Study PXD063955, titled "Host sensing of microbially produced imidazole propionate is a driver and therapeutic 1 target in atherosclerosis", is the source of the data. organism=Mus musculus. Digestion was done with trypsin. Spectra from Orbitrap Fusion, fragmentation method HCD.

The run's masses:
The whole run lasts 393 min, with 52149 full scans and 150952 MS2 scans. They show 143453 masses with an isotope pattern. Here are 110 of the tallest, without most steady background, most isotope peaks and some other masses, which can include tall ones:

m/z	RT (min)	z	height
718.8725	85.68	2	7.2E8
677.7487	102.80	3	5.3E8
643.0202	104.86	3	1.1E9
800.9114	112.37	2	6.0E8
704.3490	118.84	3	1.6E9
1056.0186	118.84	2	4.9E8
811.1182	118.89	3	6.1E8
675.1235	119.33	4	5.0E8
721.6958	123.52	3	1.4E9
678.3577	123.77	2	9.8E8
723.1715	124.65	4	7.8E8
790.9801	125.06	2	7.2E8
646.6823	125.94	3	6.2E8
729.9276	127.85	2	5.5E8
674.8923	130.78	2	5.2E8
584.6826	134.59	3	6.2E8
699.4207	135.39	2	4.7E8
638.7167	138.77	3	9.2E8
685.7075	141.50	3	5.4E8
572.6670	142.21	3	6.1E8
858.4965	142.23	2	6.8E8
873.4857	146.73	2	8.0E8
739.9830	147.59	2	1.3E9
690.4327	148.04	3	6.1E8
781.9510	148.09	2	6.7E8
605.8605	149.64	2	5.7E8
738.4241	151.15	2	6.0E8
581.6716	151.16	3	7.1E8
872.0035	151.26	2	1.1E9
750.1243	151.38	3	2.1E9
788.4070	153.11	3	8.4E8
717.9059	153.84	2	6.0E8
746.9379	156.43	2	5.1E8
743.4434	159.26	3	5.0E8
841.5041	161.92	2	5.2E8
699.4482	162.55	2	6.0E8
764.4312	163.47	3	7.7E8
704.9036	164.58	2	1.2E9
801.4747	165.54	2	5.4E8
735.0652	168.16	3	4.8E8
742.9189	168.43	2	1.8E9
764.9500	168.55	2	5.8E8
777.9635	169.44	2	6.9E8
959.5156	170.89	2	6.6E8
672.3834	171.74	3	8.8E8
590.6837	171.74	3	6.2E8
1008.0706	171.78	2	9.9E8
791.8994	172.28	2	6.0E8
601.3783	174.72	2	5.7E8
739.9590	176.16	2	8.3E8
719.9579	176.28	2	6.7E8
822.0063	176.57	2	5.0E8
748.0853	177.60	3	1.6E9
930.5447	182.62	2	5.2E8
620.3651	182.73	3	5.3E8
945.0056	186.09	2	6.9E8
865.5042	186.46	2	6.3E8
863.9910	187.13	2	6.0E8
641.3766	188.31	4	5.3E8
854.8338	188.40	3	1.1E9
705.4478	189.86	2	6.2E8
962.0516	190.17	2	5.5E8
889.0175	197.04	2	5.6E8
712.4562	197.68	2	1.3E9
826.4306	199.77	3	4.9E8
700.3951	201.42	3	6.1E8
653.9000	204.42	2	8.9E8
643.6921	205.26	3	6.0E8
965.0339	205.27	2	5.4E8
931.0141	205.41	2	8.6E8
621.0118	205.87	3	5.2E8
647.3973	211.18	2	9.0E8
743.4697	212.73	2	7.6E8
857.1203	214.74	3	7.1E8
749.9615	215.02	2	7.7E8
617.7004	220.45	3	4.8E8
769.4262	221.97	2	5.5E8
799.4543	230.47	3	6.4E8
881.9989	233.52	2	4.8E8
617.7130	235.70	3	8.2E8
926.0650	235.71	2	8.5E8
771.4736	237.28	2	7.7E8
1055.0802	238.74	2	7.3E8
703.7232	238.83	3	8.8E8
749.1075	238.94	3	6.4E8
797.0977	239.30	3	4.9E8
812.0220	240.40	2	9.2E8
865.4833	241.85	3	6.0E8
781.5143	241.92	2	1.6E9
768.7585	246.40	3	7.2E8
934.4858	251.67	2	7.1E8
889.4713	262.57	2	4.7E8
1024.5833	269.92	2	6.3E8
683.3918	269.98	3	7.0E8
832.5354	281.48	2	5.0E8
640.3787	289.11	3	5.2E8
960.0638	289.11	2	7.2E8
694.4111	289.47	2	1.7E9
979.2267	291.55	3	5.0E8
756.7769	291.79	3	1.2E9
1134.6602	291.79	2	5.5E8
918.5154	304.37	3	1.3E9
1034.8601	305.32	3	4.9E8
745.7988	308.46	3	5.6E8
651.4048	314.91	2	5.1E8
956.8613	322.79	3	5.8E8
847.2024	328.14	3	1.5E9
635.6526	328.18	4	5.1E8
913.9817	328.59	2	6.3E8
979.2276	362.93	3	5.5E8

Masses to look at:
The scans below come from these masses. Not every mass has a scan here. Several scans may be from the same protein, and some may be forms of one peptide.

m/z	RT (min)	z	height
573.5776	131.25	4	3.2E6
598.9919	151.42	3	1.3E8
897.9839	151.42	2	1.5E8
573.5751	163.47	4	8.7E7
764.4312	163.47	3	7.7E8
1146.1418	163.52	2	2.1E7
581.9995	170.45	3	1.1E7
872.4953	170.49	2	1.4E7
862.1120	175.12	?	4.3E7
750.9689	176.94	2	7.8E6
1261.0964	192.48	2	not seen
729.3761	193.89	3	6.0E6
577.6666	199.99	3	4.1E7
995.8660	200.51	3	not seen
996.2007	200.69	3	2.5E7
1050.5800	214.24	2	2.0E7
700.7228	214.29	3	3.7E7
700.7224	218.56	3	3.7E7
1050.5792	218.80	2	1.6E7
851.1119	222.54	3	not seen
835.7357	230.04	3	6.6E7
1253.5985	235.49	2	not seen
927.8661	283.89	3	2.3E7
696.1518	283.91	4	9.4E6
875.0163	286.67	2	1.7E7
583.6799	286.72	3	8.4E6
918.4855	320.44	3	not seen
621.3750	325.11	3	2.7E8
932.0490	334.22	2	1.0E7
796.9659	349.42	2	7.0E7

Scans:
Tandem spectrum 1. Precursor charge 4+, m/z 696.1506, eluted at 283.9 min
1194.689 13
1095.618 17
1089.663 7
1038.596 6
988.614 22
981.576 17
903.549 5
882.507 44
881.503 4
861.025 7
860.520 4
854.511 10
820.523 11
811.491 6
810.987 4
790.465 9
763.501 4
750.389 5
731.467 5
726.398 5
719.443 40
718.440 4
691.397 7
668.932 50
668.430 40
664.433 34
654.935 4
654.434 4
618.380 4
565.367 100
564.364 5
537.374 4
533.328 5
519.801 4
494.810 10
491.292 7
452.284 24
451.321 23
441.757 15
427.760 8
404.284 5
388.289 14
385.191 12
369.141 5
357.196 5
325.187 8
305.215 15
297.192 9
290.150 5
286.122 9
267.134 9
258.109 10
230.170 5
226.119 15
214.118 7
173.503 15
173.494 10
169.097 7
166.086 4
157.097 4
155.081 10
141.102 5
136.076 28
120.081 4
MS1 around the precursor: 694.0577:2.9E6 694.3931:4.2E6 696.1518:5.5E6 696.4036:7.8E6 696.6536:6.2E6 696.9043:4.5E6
What each peak is:
120.081 → imm. F
136.076 → imm. Y
141.102 → PA-28 internal
155.081 → PG internal
157.097 → VG internal
169.097 → PA internal
214.118 → VN internal
226.119 → PAG internal
258.109 → QE internal
305.215 → tag ion
325.187 → PAGV internal
451.321 → y1
452.284 → b1
494.810 → y7(2+)
537.374 → a2
565.367 → b2
664.433 → y3
719.443 → b4
763.501 → y4
820.523 → y5
854.511 → a5
882.507 → b5
981.576 → b6
988.614 → y7
1038.596 → b7
1089.663 → y8
1095.618 → b8
1194.689 → b9
Likeliest peptide: (tmtpro)-FLPGYVGGVQEGAITPAGVVNK(tmtpro)
Certainty: confident, 99%
Protein: 7-dehydrocholesterol reductase (Dhcr7, O88455)

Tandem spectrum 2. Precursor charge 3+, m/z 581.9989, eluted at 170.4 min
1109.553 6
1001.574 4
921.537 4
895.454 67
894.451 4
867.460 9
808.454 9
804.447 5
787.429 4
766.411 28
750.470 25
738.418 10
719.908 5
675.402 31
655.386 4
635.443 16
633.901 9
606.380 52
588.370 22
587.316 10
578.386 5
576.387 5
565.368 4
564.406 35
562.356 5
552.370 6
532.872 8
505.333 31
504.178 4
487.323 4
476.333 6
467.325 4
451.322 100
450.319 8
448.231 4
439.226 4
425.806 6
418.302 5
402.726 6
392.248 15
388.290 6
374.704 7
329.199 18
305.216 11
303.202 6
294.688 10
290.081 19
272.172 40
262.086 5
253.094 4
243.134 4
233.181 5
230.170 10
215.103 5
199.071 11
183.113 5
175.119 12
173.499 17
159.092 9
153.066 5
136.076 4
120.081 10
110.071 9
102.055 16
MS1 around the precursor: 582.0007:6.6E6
What each peak is:
102.055 → imm. E
215.103 → VD internal
262.086 → TC(cam) internal
290.081 → C(cam)E internal
305.216 → tag ion
392.248 → b1
451.322 → y1
487.323 → b2-18
504.178 → C(cam)EVD internal
505.333 → b2
564.406 → y2
578.386 → a3
588.370 → b3-18
606.380 → b3
635.443 → y3
738.418 → a4
750.470 → y4
766.411 → b4
867.460 → a5
895.454 → b5
1109.553 → b7
Likeliest peptide: (tmtpro)-SLTC(cam)EVDALK(tmtpro)
Certainty: confident, 99%
Protein: Vimentin (Vim, P20152)

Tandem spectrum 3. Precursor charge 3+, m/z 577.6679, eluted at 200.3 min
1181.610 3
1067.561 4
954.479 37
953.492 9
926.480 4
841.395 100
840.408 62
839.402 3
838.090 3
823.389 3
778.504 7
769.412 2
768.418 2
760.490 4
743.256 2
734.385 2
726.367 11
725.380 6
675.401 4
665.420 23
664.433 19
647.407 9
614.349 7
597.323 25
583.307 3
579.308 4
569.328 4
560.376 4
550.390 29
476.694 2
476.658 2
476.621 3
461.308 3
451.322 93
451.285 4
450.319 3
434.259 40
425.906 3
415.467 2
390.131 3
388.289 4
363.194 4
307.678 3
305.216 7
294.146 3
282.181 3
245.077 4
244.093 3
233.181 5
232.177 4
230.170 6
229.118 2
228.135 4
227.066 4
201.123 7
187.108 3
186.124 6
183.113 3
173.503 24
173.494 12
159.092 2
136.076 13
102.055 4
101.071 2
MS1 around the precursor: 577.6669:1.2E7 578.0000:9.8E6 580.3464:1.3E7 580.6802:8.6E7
What each peak is:
101.071 → imm. Q
102.055 → imm. E
136.076 → imm. Y
201.123 → DL-28 internal
229.118 → DL internal
244.093 → QD internal
305.216 → tag ion
434.259 → b1
451.322 → y1
550.390 → y2
569.328 → a2
579.308 → b2-18
597.323 → b2
647.407 → y3-18
665.420 → y3
725.380 → b3
760.490 → y4-18
778.504 → y4
823.389 → b4-17
840.408 → b4
953.492 → b5
1181.610 → b7
Likeliest peptide: (tmtpro)-EYQDLLN(deam)VK(tmtpro)
Certainty: possible, 45%
Could also be: (tmtpro)-EYQ(deam)DLLNVK(tmtpro) (unlikely, 30%)
The fragments leave the site open.
Protein: Vimentin (Vim, P20152) (or a close relative), if the peptide is right

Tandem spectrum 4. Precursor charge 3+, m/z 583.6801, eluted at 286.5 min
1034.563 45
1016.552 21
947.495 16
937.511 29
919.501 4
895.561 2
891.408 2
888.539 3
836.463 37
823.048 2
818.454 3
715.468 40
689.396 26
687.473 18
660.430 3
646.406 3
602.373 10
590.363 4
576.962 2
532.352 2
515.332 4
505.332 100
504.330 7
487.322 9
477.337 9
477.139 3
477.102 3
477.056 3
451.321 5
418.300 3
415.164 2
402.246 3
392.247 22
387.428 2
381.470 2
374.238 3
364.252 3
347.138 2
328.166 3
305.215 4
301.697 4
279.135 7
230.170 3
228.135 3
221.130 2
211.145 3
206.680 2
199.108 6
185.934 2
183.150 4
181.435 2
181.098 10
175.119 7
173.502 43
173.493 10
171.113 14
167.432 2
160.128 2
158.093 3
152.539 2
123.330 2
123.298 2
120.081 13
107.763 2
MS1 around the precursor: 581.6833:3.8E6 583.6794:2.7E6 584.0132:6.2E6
What each peak is:
120.081 → imm. F
158.093 → y1-17
171.113 → PT-28 internal
175.119 → y1
181.098 → PT-18 internal
183.150 → LP-28 internal
199.108 → PT internal
211.145 → LP internal
228.135 → LN internal
305.215 → tag ion
364.252 → a1
392.247 → b1
402.246 → y3
477.337 → a2
487.322 → b2-18
505.332 → b2
515.332 → y4
687.473 → a4
689.396 → y6
715.468 → b4
818.454 → y7-18
836.463 → y7
895.561 → b6-18
919.501 → y8-18
937.511 → y8
1016.552 → y9-18
1034.563 → y9
Likeliest peptide: (tmtpro)-SLPLPTFSSLNLR
Certainty: confident, 99%
Protein: Vimentin (Vim, P20152)

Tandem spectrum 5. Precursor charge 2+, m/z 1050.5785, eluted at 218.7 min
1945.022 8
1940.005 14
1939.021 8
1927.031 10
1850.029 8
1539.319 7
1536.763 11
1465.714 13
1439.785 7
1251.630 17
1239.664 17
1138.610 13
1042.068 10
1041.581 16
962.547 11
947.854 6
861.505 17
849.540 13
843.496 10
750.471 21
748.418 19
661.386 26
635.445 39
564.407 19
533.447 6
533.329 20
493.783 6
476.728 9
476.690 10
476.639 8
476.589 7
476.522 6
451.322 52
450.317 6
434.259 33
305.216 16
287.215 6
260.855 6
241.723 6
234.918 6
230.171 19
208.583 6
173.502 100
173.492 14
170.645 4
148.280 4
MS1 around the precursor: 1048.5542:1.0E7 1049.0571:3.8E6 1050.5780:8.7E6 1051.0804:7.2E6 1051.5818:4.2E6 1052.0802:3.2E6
Against scan 2, the neutral mass is about 356.17 Da heavier. Shared peaks include that scan's y1, y2, y3 and y4. Moved by the same mass: that scan's b1 to 748.418 (b4 here), b2 to 861.505 (b5 here), b3 to 962.547 (b6 here), b5 to 1251.630 (b8 here), b7 to 1465.714 (b10 here).
What each peak is:
305.216 → tag ion
434.259 → b1
451.322 → y1
533.329 → b2
564.407 → y2
635.445 → y3
661.386 → b3
748.418 → b4
750.471 → y4
843.496 → b5-18
849.540 → y5
861.505 → b5
962.547 → b6
1041.581 → precursor-18(2+)
1042.068 → precursor-17(2+)
1138.610 → y7
1239.664 → y8
1251.630 → b8
1439.785 → y10
1465.714 → b10
1536.763 → b11
Likeliest peptide: (tmtpro)-Q(deam)VQSLTC(cam)EVDALK(tmtpro)
Certainty: confident, 99%
Protein: Vimentin (Vim, P20152)

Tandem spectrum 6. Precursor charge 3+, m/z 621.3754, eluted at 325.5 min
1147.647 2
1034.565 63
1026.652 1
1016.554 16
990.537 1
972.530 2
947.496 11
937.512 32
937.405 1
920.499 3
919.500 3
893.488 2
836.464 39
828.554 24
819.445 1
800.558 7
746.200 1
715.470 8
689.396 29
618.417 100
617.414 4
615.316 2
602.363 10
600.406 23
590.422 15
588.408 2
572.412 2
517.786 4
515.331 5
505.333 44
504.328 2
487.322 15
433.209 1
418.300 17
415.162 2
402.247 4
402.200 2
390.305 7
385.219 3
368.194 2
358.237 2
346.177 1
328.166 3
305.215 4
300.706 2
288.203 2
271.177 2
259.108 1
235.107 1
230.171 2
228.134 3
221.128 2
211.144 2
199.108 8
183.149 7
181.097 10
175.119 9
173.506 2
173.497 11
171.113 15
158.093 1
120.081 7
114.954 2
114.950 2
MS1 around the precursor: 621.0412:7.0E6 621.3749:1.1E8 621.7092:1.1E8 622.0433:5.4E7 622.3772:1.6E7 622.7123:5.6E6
Against scan 4, the neutral mass is about 113.09 Da heavier. Recurring here: that scan's y1, y3, y4, y6, y7, y8 and y9. Shifted by that mass: that scan's b1 to 505.333 (b2 here), b2 to 618.417 (b3 here), b4 to 828.554 (b5 here).
What each peak is:
120.081 → imm. F
158.093 → y1-17
171.113 → PT-28 internal
175.119 → y1
181.097 → PT-18 internal
183.149 → LP-28 internal
199.108 → PT internal
211.144 → LP internal
228.134 → LN internal
235.107 → FS internal
271.177 → y2-17
288.203 → y2
305.215 → tag ion
328.166 → PTF-18 internal
346.177 → PTF internal
385.219 → y3-17
390.305 → a1
402.200 → SSLN internal
402.247 → y3
418.300 → b1
433.209 → PTFS internal
487.322 → b2-18
505.333 → b2
515.331 → y4
517.786 → y9(2+)
590.422 → a3
600.406 → b3-18
602.363 → y5
618.417 → b3
689.396 → y6
715.470 → b4
800.558 → a5
819.445 → y7-17
828.554 → b5
836.464 → y7
919.500 → y8-18
920.499 → y8-18+i
937.512 → y8
1016.554 → y9-18
1026.652 → b7
1034.565 → y9
1147.647 → y10
Likeliest peptide: (tmtpro)-ISLPLPTFSSLNLR
Certainty: confident, 99%
Protein: Vimentin (Vim, P20152)

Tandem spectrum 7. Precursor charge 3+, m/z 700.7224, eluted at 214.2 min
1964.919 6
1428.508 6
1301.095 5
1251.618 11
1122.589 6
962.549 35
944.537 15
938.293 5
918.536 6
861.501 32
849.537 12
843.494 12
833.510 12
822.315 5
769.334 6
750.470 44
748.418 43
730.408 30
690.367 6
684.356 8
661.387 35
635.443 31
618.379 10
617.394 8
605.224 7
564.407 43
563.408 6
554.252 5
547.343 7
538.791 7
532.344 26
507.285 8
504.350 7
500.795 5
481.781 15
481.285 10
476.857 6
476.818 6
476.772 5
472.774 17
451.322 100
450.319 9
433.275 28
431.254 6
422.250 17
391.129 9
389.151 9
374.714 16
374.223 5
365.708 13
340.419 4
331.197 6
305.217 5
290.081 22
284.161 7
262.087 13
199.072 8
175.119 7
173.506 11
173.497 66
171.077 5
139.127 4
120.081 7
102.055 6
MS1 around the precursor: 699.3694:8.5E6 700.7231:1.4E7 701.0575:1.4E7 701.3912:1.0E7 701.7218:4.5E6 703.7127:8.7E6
Same neutral mass as scan 5, in a different charge state, but 5 min earlier. A modification may sit on another residue here, which would move the fragments between the two sites. The peaks in common include that scan's b5, b6, b8, y1, y2, y3, y4 and y5.
What each peak is:
102.055 → imm. E
262.087 → TC(cam) internal
290.081 → C(cam)E internal
305.217 → tag ion
389.151 → C(cam)EV internal
391.129 → TC(cam)E internal
433.275 → b1
451.322 → y1
481.285 → y6-17(2+)
504.350 → a2
532.344 → b2
564.407 → y2
635.443 → y3
661.387 → b3
730.408 → b4-18
748.418 → b4
750.470 → y4
833.510 → a5
843.494 → b5-18
849.537 → y5
861.501 → b5
944.537 → b6-18
962.549 → b6
1122.589 → b7
1251.618 → b8
Likeliest peptide: (tmtpro)-QVQ(deam)SLTC(cam)EVDALK(tmtpro)
Certainty: confident, 99%
Protein: Vimentin (Vim, P20152)

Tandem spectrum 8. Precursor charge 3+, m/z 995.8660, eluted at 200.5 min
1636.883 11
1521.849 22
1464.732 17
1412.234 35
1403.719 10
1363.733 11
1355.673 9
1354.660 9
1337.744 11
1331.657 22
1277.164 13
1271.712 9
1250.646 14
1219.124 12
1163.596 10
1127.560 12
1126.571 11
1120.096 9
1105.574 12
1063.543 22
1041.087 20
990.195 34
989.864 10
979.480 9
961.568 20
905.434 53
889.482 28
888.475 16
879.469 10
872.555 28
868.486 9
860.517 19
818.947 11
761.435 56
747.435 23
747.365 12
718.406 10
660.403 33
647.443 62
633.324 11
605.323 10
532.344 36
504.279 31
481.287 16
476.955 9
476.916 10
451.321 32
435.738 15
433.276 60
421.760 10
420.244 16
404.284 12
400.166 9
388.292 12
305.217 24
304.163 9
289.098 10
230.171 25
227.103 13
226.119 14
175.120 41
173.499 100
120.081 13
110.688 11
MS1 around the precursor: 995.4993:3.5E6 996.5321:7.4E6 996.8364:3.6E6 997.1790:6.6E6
What each peak is:
175.120 → y1
304.163 → y2
305.217 → tag ion
433.276 → b1
504.279 → y4
532.344 → b2
633.324 → y5
660.403 → b3
747.365 → y6
747.435 → b4
761.435 → y11(2+)
818.947 → y12(2+)
860.517 → b5
868.486 → y13(2+)
905.434 → y8
961.568 → b6
989.864 → precursor-18(3+)
990.195 → precursor-17(3+)
1041.087 → b13(2+)
1063.543 → y16(2+)
1163.596 → y18(2+)
1219.124 → y19-17(2+)
1250.646 → b8
1277.164 → y20(2+)
1337.744 → y9
1464.732 → b10
1521.849 → y11
1636.883 → y12
Likeliest peptide: (tmtpro)-QVQSLTC(cam)EVDALK(tmtpro)GTNESLER
Certainty: confident, 99%
Protein: Vimentin (Vim, P20152)
Probably co-isolated: (tmtpro)-VPVC(cam)EPEVELAEPEPEPELEHVR (3+, m/z 996.50): y7 879.469, b5 889.482, y9 1105.574, y11 1331.657

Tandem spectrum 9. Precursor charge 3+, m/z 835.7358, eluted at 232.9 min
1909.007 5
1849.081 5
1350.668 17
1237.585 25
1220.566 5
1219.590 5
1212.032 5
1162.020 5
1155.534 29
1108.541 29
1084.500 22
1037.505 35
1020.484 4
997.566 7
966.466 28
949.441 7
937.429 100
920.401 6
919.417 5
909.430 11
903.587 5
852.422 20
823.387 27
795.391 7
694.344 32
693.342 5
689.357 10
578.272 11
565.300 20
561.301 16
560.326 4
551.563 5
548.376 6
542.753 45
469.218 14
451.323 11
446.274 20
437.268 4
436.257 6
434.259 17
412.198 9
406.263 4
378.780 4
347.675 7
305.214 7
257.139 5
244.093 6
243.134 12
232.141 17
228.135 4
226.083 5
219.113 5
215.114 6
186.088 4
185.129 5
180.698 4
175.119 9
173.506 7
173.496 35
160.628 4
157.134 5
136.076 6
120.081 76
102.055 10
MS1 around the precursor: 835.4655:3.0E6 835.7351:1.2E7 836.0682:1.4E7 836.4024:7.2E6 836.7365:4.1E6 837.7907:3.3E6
What each peak is:
102.055 → imm. E
120.081 → imm. F
136.076 → imm. Y
157.134 → AL-28 internal
175.119 → y1
185.129 → AL internal
186.088 → AN internal
215.114 → y2-17
219.113 → FA internal
226.083 → EN-18 internal
232.141 → y2
243.134 → LE internal
244.093 → EN internal
305.214 → tag ion
406.263 → a1
434.259 → b1
446.274 → y4
561.301 → y5
565.300 → b2
689.357 → y6
694.344 → b3
795.391 → a4
823.387 → b4
852.422 → y7
909.430 → a5
919.417 → b5-18
920.401 → b5-17
937.429 → b5
949.441 → y8-17
966.466 → y8
1020.484 → y9-17
1037.505 → y9
1084.500 → b6
1108.541 → y10
1155.534 → b7
1220.566 → y11-17
1237.585 → y11
1350.668 → y12
Likeliest peptide: (tmtpro)-EMEENFALEAANYQDTIGR
Certainty: confident, 99%
Protein: Vimentin (Vim, P20152)

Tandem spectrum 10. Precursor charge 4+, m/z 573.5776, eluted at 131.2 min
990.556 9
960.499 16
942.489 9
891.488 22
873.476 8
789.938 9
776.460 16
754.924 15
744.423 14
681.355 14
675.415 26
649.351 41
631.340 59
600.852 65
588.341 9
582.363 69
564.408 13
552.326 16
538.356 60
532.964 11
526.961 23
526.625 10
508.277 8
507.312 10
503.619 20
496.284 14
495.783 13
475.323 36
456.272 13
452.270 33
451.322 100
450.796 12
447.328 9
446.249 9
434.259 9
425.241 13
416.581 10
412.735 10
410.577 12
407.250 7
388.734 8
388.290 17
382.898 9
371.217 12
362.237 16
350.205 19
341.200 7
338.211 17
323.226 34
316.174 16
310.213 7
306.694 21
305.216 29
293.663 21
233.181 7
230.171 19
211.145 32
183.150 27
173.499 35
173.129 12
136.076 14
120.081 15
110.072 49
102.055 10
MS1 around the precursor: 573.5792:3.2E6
What each peak is:
102.055 → imm. E
110.072 → imm. H
183.150 → LP-28 internal
211.145 → LP internal
305.216 → tag ion
310.213 → PLV internal
338.211 → y3(2+)
388.734 → y4(2+)
425.241 → PLVD internal
434.259 → b1
446.249 → y5(2+)
451.322 → y1
495.783 → y6(2+)
496.284 → y6(2+)+i
507.312 → a2
538.356 → y2
552.326 → y7(2+)
600.852 → y8(2+)
631.340 → b3-18
649.351 → b3
675.415 → y3
744.423 → b4-18
776.460 → y4
873.476 → b5-18
960.499 → b6-18
990.556 → y6
Likeliest peptide: (tmtpro)-ETNLESLPLVDTHSK(tmtpro)
Certainty: confident, 99%
Protein: Vimentin (Vim, P20152)

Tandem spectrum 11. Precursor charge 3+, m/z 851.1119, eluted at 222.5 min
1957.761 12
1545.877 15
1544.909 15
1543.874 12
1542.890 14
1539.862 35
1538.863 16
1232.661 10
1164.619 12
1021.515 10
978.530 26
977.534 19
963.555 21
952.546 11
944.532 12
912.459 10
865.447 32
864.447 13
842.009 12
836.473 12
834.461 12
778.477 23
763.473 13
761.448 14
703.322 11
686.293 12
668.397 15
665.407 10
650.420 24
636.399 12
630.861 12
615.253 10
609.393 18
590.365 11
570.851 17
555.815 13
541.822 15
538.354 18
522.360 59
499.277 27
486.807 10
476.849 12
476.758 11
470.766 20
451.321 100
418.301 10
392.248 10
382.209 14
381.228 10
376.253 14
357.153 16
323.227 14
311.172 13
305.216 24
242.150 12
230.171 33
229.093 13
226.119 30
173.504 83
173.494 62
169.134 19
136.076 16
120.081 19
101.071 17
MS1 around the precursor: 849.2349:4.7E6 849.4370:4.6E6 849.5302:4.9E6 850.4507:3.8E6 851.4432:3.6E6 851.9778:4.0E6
What each peak is:
101.071 → imm. Q
120.081 → imm. F
136.076 → imm. Y
229.093 → b2
305.216 → tag ion
311.172 → PVN internal
357.153 → b3
381.228 → y4-17(2+)
382.209 → PVNA internal
451.321 → y1
522.360 → y2
615.253 → b5-17
650.420 → y3
686.293 → b6-17
703.322 → b6
761.448 → y4-17
778.477 → y4
912.459 → b8-17
963.555 → y6
Likeliest peptide: NNQFQALLQYGDPVNAQQAK(tmtpro)
Certainty: probable, 90%
Protein: Polypyrimidine tract-binding protein 2 (Ptbp2, Q91Z31)

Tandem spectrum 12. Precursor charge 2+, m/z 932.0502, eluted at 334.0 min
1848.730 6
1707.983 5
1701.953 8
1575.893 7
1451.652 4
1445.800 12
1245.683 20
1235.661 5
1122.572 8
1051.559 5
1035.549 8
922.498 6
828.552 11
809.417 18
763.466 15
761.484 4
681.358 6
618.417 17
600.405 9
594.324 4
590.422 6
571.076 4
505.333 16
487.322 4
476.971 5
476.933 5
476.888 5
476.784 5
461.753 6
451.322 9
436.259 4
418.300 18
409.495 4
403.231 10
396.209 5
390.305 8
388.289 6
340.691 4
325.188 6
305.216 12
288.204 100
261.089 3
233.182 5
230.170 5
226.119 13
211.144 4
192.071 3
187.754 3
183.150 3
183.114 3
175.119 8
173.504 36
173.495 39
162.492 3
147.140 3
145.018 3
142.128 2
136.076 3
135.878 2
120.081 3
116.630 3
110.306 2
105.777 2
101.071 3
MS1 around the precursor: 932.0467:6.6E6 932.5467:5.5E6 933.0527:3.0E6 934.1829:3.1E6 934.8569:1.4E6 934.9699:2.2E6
Compared with scan 6, the neutral mass is about 0.98 Da heavier. The peaks in common include that scan's b1, b2, b3, b5, y1 and y2. Moved by the same mass: scan 6's y3 to 403.231, y9 to 1035.549.
What each peak is:
120.081 → imm. F
175.119 → y1
183.150 → LP-28 internal
211.144 → LP internal
288.204 → y2
305.216 → tag ion
390.305 → a1
403.231 → y3
418.300 → b1
487.322 → b2-18
505.333 → b2
590.422 → a3
600.405 → b3-18
618.417 → b3
828.552 → b5
1035.549 → y9
1245.683 → y11
1445.800 → y13
1575.893 → b12
Likeliest peptide: (tmtpro)-ISLPLPTFSSLN(deam)LR
Certainty: confident, 99%
Protein: Vimentin (Vim, P20152)

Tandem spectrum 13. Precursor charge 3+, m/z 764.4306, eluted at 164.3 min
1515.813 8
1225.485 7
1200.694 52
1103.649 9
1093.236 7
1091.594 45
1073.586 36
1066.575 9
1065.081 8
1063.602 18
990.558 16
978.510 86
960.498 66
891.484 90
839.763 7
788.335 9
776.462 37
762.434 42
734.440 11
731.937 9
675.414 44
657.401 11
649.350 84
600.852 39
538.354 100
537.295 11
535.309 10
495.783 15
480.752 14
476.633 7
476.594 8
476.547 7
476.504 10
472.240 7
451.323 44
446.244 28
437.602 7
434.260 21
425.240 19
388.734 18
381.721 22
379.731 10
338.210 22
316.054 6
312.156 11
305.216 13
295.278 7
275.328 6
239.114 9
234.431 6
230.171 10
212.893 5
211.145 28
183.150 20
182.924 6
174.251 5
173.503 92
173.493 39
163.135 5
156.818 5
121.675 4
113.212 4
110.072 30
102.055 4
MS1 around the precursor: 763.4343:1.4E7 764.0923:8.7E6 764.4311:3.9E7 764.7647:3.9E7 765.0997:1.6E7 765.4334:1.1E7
Same neutral mass as scan 10, at another charge, but 33 min later. Shared peaks include scan 10's y3, y3(2+), y4, y4(2+), y5(2+), y6, y6(2+) and y8(2+).
What each peak is:
102.055 → imm. E
110.072 → imm. H
183.150 → LP-28 internal
211.145 → LP internal
239.114 → TH internal
305.216 → tag ion
338.210 → y3(2+)
379.731 → y4-18(2+)
388.734 → y4(2+)
425.240 → PLVD internal
434.260 → b1
446.244 → y5(2+)
451.323 → y1
495.783 → y6(2+)
535.309 → b2
538.354 → y2
600.852 → y8(2+)
649.350 → b3
657.401 → y3-18
675.414 → y3
734.440 → a4
762.434 → b4
776.462 → y4
891.484 → b5
960.498 → b6-18
978.510 → b6
990.558 → y6
1063.602 → a7
1073.586 → b7-18
1091.594 → b7
1103.649 → y7
1200.694 → y8
Likeliest peptide: (tmtpro)-ETNLESLPLVDTHSK(tmtpro)
Certainty: confident, 99%
Protein: Vimentin (Vim, P20152)

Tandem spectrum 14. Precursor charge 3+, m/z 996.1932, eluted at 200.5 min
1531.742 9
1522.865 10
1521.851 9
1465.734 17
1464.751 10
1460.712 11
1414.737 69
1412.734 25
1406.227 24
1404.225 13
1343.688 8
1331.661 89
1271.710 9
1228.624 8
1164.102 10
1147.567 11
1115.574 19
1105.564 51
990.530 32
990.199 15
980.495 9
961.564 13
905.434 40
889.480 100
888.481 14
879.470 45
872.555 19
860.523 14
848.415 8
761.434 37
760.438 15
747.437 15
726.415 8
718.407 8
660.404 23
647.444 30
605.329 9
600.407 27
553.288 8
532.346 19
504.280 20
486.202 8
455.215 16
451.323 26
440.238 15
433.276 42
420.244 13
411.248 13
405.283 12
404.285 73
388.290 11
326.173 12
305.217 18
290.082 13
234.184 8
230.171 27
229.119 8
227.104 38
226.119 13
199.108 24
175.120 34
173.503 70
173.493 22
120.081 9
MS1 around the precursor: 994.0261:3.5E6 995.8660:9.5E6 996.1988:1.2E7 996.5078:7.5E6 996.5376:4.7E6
What each peak is:
175.120 → y1
305.217 → tag ion
405.283 → a1
433.276 → b1
504.280 → y4
532.346 → b2
660.404 → b3
747.437 → b4
761.434 → y11(2+)
848.415 → y7
860.523 → b5
905.434 → y8
961.564 → b6
990.199 → precursor-17(3+)
990.530 → precursor-17(3+)+i
1406.227 → b20(2+)
1464.751 → b10
1521.851 → y11
1522.865 → y11+i
Likeliest peptide: (tmtpro)-QVQSLTC(cam)EVDALK(tmtpro)GTNESLER selected as M+1
Certainty: unlikely, 25%
Protein: Vimentin (Vim, P20152), if the peptide is right

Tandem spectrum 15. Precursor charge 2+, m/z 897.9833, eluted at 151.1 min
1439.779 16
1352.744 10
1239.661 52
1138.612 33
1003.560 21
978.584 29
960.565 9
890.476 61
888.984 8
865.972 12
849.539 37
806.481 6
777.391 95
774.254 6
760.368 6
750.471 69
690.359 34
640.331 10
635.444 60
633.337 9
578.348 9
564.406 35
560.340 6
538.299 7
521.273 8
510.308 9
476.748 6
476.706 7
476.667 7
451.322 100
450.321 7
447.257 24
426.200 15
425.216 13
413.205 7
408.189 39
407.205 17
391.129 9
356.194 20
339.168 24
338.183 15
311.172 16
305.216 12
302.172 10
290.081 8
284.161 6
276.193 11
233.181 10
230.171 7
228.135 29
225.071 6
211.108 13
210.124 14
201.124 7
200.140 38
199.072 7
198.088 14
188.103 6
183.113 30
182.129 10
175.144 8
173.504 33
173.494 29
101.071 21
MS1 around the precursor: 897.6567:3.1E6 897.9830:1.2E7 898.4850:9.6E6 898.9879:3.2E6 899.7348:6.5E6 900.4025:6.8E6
Against scan 2, the neutral mass is about 50.98 Da heavier. Shared peaks include scan 2's y1, y2, y3 and y4.
What each peak is:
101.071 → a1
183.113 → SL-18 internal
200.140 → a2
201.124 → SL internal
210.124 → b2-18
211.108 → b2-17
228.135 → b2
284.161 → SLT-18 internal
290.081 → C(cam)E internal
302.172 → SLT internal
305.216 → tag ion
338.183 → b3-18
339.168 → b3-17
356.194 → b3
391.129 → TC(cam)E internal
425.216 → b4-18
426.200 → b4-17
451.322 → y1
538.299 → b5-18
564.406 → y2
635.444 → y3
640.331 → b6-17
750.471 → y4
849.539 → y5
888.984 → precursor-18(2+)
960.565 → y6-18
978.584 → y6
1138.612 → y7
1239.661 → y8
1352.744 → y9
1439.779 → y10
Likeliest peptide: QVQSLTC(cam)EVDALK(tmtpro)
Certainty: confident, 99%
Protein: Vimentin (Vim, P20152)

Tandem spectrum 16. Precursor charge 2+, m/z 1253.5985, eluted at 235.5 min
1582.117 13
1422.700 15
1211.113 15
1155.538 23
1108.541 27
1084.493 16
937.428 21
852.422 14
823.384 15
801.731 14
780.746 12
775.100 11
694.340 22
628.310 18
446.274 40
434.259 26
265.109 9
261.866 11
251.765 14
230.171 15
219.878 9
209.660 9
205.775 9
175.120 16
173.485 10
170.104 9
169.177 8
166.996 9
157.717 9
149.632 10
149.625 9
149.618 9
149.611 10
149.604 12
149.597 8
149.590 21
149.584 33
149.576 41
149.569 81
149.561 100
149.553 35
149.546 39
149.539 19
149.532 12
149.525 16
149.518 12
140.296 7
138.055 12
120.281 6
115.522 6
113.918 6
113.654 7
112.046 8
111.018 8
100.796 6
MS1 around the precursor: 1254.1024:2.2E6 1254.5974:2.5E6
What each peak is:
175.120 → y1
434.259 → b1
446.274 → y4
694.340 → b3
823.384 → b4
852.422 → y7
937.428 → b5
1084.493 → b6
1108.541 → y10
1155.538 → b7
Likeliest peptide: (tmtpro)-EMEENFALEAANYQDTIGR selected as M+1
Certainty: probable, 85%
Could also be: (tmtpro)-EMEENFALEAANYEDTIGR (unlikely, 5%)
The evidence is split between these peptides.
Protein: Vimentin (Vim, P20152)

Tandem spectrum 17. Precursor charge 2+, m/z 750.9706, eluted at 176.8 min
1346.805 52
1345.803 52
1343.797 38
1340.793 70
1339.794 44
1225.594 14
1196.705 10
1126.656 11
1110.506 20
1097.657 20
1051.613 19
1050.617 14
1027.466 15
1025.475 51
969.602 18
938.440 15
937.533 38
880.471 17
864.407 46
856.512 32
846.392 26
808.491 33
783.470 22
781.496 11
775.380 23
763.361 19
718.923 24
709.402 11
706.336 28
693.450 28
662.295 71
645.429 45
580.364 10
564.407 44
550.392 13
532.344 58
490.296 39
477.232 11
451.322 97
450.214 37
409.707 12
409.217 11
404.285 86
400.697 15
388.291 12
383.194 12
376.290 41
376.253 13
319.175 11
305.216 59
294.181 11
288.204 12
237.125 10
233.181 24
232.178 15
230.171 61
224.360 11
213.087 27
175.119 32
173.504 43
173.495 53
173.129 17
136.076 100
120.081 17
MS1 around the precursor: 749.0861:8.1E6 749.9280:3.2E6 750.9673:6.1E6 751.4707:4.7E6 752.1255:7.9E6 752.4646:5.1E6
What each peak is:
136.076 → imm. Y
305.216 → tag ion
376.290 → a1
404.285 → b1
451.322 → y1
532.344 → b2
564.407 → y2
645.429 → b3
693.450 → y3
808.491 → b4
856.512 → y4
937.533 → b5
969.602 → y5
1050.617 → b6
1097.657 → y6
Likeliest peptide: (tmtpro)-VQLYELK(tmtpro)
Certainty: confident, 98%
Protein: Pre-mRNA-splicing factor 38B (Prpf38b, Q80SY5)

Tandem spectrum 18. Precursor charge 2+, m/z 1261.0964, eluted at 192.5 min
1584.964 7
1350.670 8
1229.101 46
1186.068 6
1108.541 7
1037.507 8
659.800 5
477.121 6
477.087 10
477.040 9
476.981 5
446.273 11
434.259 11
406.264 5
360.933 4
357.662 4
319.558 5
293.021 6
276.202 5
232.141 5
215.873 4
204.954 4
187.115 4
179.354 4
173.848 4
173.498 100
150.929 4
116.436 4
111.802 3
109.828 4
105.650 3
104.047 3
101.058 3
Compared with scan 9, the neutral mass is about 15.99 Da heavier. The peaks in common include that scan's b1, y2, y4, y9, y10 and y12.
What each peak is:
232.141 → y2
406.264 → a1
434.259 → b1
446.273 → y4
1037.507 → y9
1108.541 → y10
1229.101 → precursor-64(2+)
1350.670 → y12
Likeliest peptide: (tmtpro)-EM(ox)EENFALEAANYQDTIGR
Certainty: probable, 90%
Protein: Vimentin (Vim, P20152)

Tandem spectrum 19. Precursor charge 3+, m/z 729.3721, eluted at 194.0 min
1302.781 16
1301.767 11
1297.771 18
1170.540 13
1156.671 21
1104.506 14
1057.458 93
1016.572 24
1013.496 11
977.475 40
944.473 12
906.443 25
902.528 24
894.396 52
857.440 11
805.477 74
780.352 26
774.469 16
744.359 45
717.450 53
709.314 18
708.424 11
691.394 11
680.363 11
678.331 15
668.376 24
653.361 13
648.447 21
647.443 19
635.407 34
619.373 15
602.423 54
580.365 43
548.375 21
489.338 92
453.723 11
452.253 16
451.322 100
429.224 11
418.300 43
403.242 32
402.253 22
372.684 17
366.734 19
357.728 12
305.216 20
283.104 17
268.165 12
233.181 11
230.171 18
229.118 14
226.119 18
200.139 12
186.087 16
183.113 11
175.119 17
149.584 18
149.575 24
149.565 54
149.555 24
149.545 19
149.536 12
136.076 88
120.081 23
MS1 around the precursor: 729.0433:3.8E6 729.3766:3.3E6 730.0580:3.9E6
What each peak is:
136.076 → imm. Y
175.119 → y1
305.216 → tag ion
418.300 → b1
489.338 → b2
602.423 → b3
709.314 → y5
717.450 → b4
774.469 → b5
780.352 → y6
894.396 → y7
902.528 → b6
1016.572 → b7
1057.458 → y8
1170.540 → y9
Likeliest peptide: (tmtpro)-LALDGQNIYNAC(cam)C(cam)TLR
Certainty: confident, 99%
Protein: Polypyrimidine tract-binding protein 2 (Ptbp2, Q91Z31)

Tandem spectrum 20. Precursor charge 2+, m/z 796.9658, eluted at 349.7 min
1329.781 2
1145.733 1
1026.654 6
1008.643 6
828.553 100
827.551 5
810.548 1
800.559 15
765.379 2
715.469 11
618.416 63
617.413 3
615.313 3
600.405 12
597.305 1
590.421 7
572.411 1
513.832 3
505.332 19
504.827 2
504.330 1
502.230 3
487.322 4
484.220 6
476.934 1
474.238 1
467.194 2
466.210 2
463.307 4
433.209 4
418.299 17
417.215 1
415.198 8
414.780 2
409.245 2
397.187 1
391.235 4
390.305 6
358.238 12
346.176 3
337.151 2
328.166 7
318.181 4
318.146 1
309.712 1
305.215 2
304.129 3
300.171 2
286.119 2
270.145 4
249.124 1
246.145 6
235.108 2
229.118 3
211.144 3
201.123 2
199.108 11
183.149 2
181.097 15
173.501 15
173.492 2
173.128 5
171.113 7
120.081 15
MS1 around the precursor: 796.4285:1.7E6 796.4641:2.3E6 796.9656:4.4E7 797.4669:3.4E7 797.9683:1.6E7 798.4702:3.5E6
Against scan 6, this peptide measures about 269.19 Da lighter. Recurring here: that scan's b1, b2, b3, b4, b5 and b7. Moved by the same mass: scan 6's y4 to 246.145 (y2 here), y9 to 765.379 (y7 here).
What each peak is:
120.081 → imm. F
171.113 → PT-28 internal
173.128 → SL-28 internal
181.097 → PT-18 internal
183.149 → LP-28 internal
199.108 → PT internal
201.123 → SL internal
211.144 → LP internal
229.118 → y2-17
235.108 → FS internal
246.145 → y2
249.124 → TF internal
305.215 → tag ion
328.166 → PTF-18 internal
346.176 → PTF internal
390.305 → a1
409.245 → PLPT internal
418.299 → b1
433.209 → PTFS internal
487.322 → b2-18
505.332 → b2
590.421 → a3
600.405 → b3-18
618.416 → b3
715.469 → b4
765.379 → y7
800.559 → a5
810.548 → b5-18
828.553 → b5
1008.643 → b7-18
1026.654 → b7
1329.781 → b10-18
Likeliest peptide: (tmtpro)-ISLPLPTFSSLN
Certainty: confident, 99%
Protein: Vimentin (Vim, P20152)

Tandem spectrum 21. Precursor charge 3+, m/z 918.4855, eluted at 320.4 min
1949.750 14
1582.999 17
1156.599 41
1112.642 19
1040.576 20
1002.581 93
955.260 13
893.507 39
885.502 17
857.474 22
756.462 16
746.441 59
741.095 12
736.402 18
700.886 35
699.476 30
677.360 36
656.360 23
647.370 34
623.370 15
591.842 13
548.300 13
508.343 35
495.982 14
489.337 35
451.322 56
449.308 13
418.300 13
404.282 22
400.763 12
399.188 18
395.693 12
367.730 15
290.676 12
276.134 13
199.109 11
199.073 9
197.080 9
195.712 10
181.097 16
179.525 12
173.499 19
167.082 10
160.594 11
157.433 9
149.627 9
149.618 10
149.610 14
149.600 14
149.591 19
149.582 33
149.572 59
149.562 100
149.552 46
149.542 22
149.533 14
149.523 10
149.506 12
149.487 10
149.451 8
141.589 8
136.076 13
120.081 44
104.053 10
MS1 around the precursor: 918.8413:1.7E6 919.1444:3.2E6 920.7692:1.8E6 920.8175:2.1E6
What each peak is:
104.053 → imm. M
120.081 → imm. F
451.322 → y1
508.343 → y2
548.300 → b2
623.370 → y3
647.370 → b3
746.441 → b4
857.474 → y5
893.507 → b5
1040.576 → b6
1156.599 → y8
Likeliest peptide: (tmtpro)-ENVVFFQQGMLPAMSFDGK(tmtpro)
Certainty: confident, 99%
Protein: UDP-N-acetylhexosamine pyrophosphorylase (Uap1, Q91YN5)
Probably co-isolated: (tmtpro)-LAPITSDPTEAAAVGAVEASFK(tmtpro) (3+, m/z 918.52): b2 489.337, b4 699.476, y4 756.462, y5 885.502, b7 1002.581

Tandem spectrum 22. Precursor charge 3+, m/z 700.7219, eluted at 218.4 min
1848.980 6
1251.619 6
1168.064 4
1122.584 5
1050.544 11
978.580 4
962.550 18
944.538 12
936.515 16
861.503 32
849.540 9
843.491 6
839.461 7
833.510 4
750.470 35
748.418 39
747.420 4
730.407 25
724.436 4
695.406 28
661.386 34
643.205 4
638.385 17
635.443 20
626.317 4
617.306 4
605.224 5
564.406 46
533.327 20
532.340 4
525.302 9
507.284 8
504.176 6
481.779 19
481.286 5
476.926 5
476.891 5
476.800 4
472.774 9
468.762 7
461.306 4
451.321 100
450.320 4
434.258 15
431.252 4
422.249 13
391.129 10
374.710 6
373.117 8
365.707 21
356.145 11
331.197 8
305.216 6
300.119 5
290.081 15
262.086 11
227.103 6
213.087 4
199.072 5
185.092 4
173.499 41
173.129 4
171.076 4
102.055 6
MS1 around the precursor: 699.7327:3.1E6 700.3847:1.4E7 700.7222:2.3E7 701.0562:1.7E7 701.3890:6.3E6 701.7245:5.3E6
The same neutral mass as scan 5, in a different charge state and at about the same time. Shared peaks include that scan's b5, b6, b8, y1, y2, y3, y4 and y5.
What each peak is:
102.055 → imm. E
262.086 → TC(cam) internal
290.081 → C(cam)E internal
305.216 → tag ion
373.117 → TC(cam)E-18 internal
391.129 → TC(cam)E internal
434.258 → b1
451.321 → y1
481.286 → y6-17(2+)
504.176 → C(cam)EVD internal
533.327 → b2
564.406 → y2
635.443 → y3
661.386 → b3
730.407 → b4-18
748.418 → b4
750.470 → y4
833.510 → a5
843.491 → b5-18
849.540 → y5
861.503 → b5
944.538 → b6-18
962.550 → b6
978.580 → y6
1122.584 → b7
1251.619 → b8
Likeliest peptide: (tmtpro)-Q(deam)VQSLTC(cam)EVDALK(tmtpro)
Certainty: confident, 99%
Protein: Vimentin (Vim, P20152)

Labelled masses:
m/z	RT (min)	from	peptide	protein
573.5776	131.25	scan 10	(tmtpro)-ETNLESLPLVDTHSK(tmtpro)	Vim
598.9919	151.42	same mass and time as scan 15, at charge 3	QVQSLTC(cam)EVDALK(tmtpro)	Vim
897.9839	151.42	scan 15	QVQSLTC(cam)EVDALK(tmtpro)	Vim
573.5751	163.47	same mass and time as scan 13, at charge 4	(tmtpro)-ETNLESLPLVDTHSK(tmtpro)	Vim
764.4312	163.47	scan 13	(tmtpro)-ETNLESLPLVDTHSK(tmtpro)	Vim
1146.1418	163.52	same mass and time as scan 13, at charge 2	(tmtpro)-ETNLESLPLVDTHSK(tmtpro)	Vim
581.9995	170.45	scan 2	(tmtpro)-SLTC(cam)EVDALK(tmtpro)	Vim
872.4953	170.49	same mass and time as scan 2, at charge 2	(tmtpro)-SLTC(cam)EVDALK(tmtpro)	Vim
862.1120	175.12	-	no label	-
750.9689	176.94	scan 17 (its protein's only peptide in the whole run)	(tmtpro)-VQLYELK(tmtpro)	Prpf38b (rests on one peptide)
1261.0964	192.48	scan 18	(tmtpro)-EM(ox)EENFALEAANYQDTIGR	Vim
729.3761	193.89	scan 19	(tmtpro)-LALDGQNIYNAC(cam)C(cam)TLR	Ptbp2
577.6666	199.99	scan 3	(tmtpro)-EYQDLLN(deam)VK(tmtpro) (only a guess)	Vim (or a close relative), if the peptide is right
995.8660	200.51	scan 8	(tmtpro)-QVQSLTC(cam)EVDALK(tmtpro)GTNESLER	Vim
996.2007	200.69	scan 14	(tmtpro)-QVQSLTC(cam)EVDALK(tmtpro)GTNESLER selected as M+1 (only a guess)	Vim, if the peptide is right
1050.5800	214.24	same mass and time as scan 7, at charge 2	(tmtpro)-QVQ(deam)SLTC(cam)EVDALK(tmtpro)	Vim
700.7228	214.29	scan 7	(tmtpro)-QVQ(deam)SLTC(cam)EVDALK(tmtpro)	Vim
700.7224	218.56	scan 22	(tmtpro)-Q(deam)VQSLTC(cam)EVDALK(tmtpro)	Vim
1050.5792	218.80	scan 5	(tmtpro)-Q(deam)VQSLTC(cam)EVDALK(tmtpro)	Vim
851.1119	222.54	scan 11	NNQFQALLQYGDPVNAQQAK(tmtpro)	Ptbp2
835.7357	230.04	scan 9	(tmtpro)-EMEENFALEAANYQDTIGR	Vim
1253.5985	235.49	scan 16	(tmtpro)-EMEENFALEAANYQDTIGR selected as M+1	Vim
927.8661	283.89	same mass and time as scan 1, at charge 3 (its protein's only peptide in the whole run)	(tmtpro)-FLPGYVGGVQEGAITPAGVVNK(tmtpro)	Dhcr7 (rests on one peptide)
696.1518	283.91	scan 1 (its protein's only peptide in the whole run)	(tmtpro)-FLPGYVGGVQEGAITPAGVVNK(tmtpro)	Dhcr7 (rests on one peptide)
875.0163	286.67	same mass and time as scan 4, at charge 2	(tmtpro)-SLPLPTFSSLNLR	Vim
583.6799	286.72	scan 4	(tmtpro)-SLPLPTFSSLNLR	Vim
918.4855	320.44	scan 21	(tmtpro)-ENVVFFQQGMLPAMSFDGK(tmtpro)	Uap1
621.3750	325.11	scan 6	(tmtpro)-ISLPLPTFSSLNLR	Vim
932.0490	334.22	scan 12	(tmtpro)-ISLPLPTFSSLN(deam)LR	Vim
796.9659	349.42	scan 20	(tmtpro)-ISLPLPTFSSLN	Vim

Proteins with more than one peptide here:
- Scans 2, 4, 5, 6, 7, 8, 9, 10, 12, 13, 15, 16, 18, 20 and 22: 8 peptides of Vimentin (Vim, P20152). These scans cover residues 322-342, 346-364 and 411-439 of its 466 residues. Scans 3 and 14 may belong here too.
- Scans 11 and 19: 2 peptides of Polypyrimidine tract-binding protein 2 (Ptbp2, Q91Z31). These scans cover residues 216-251 of its 531 residues.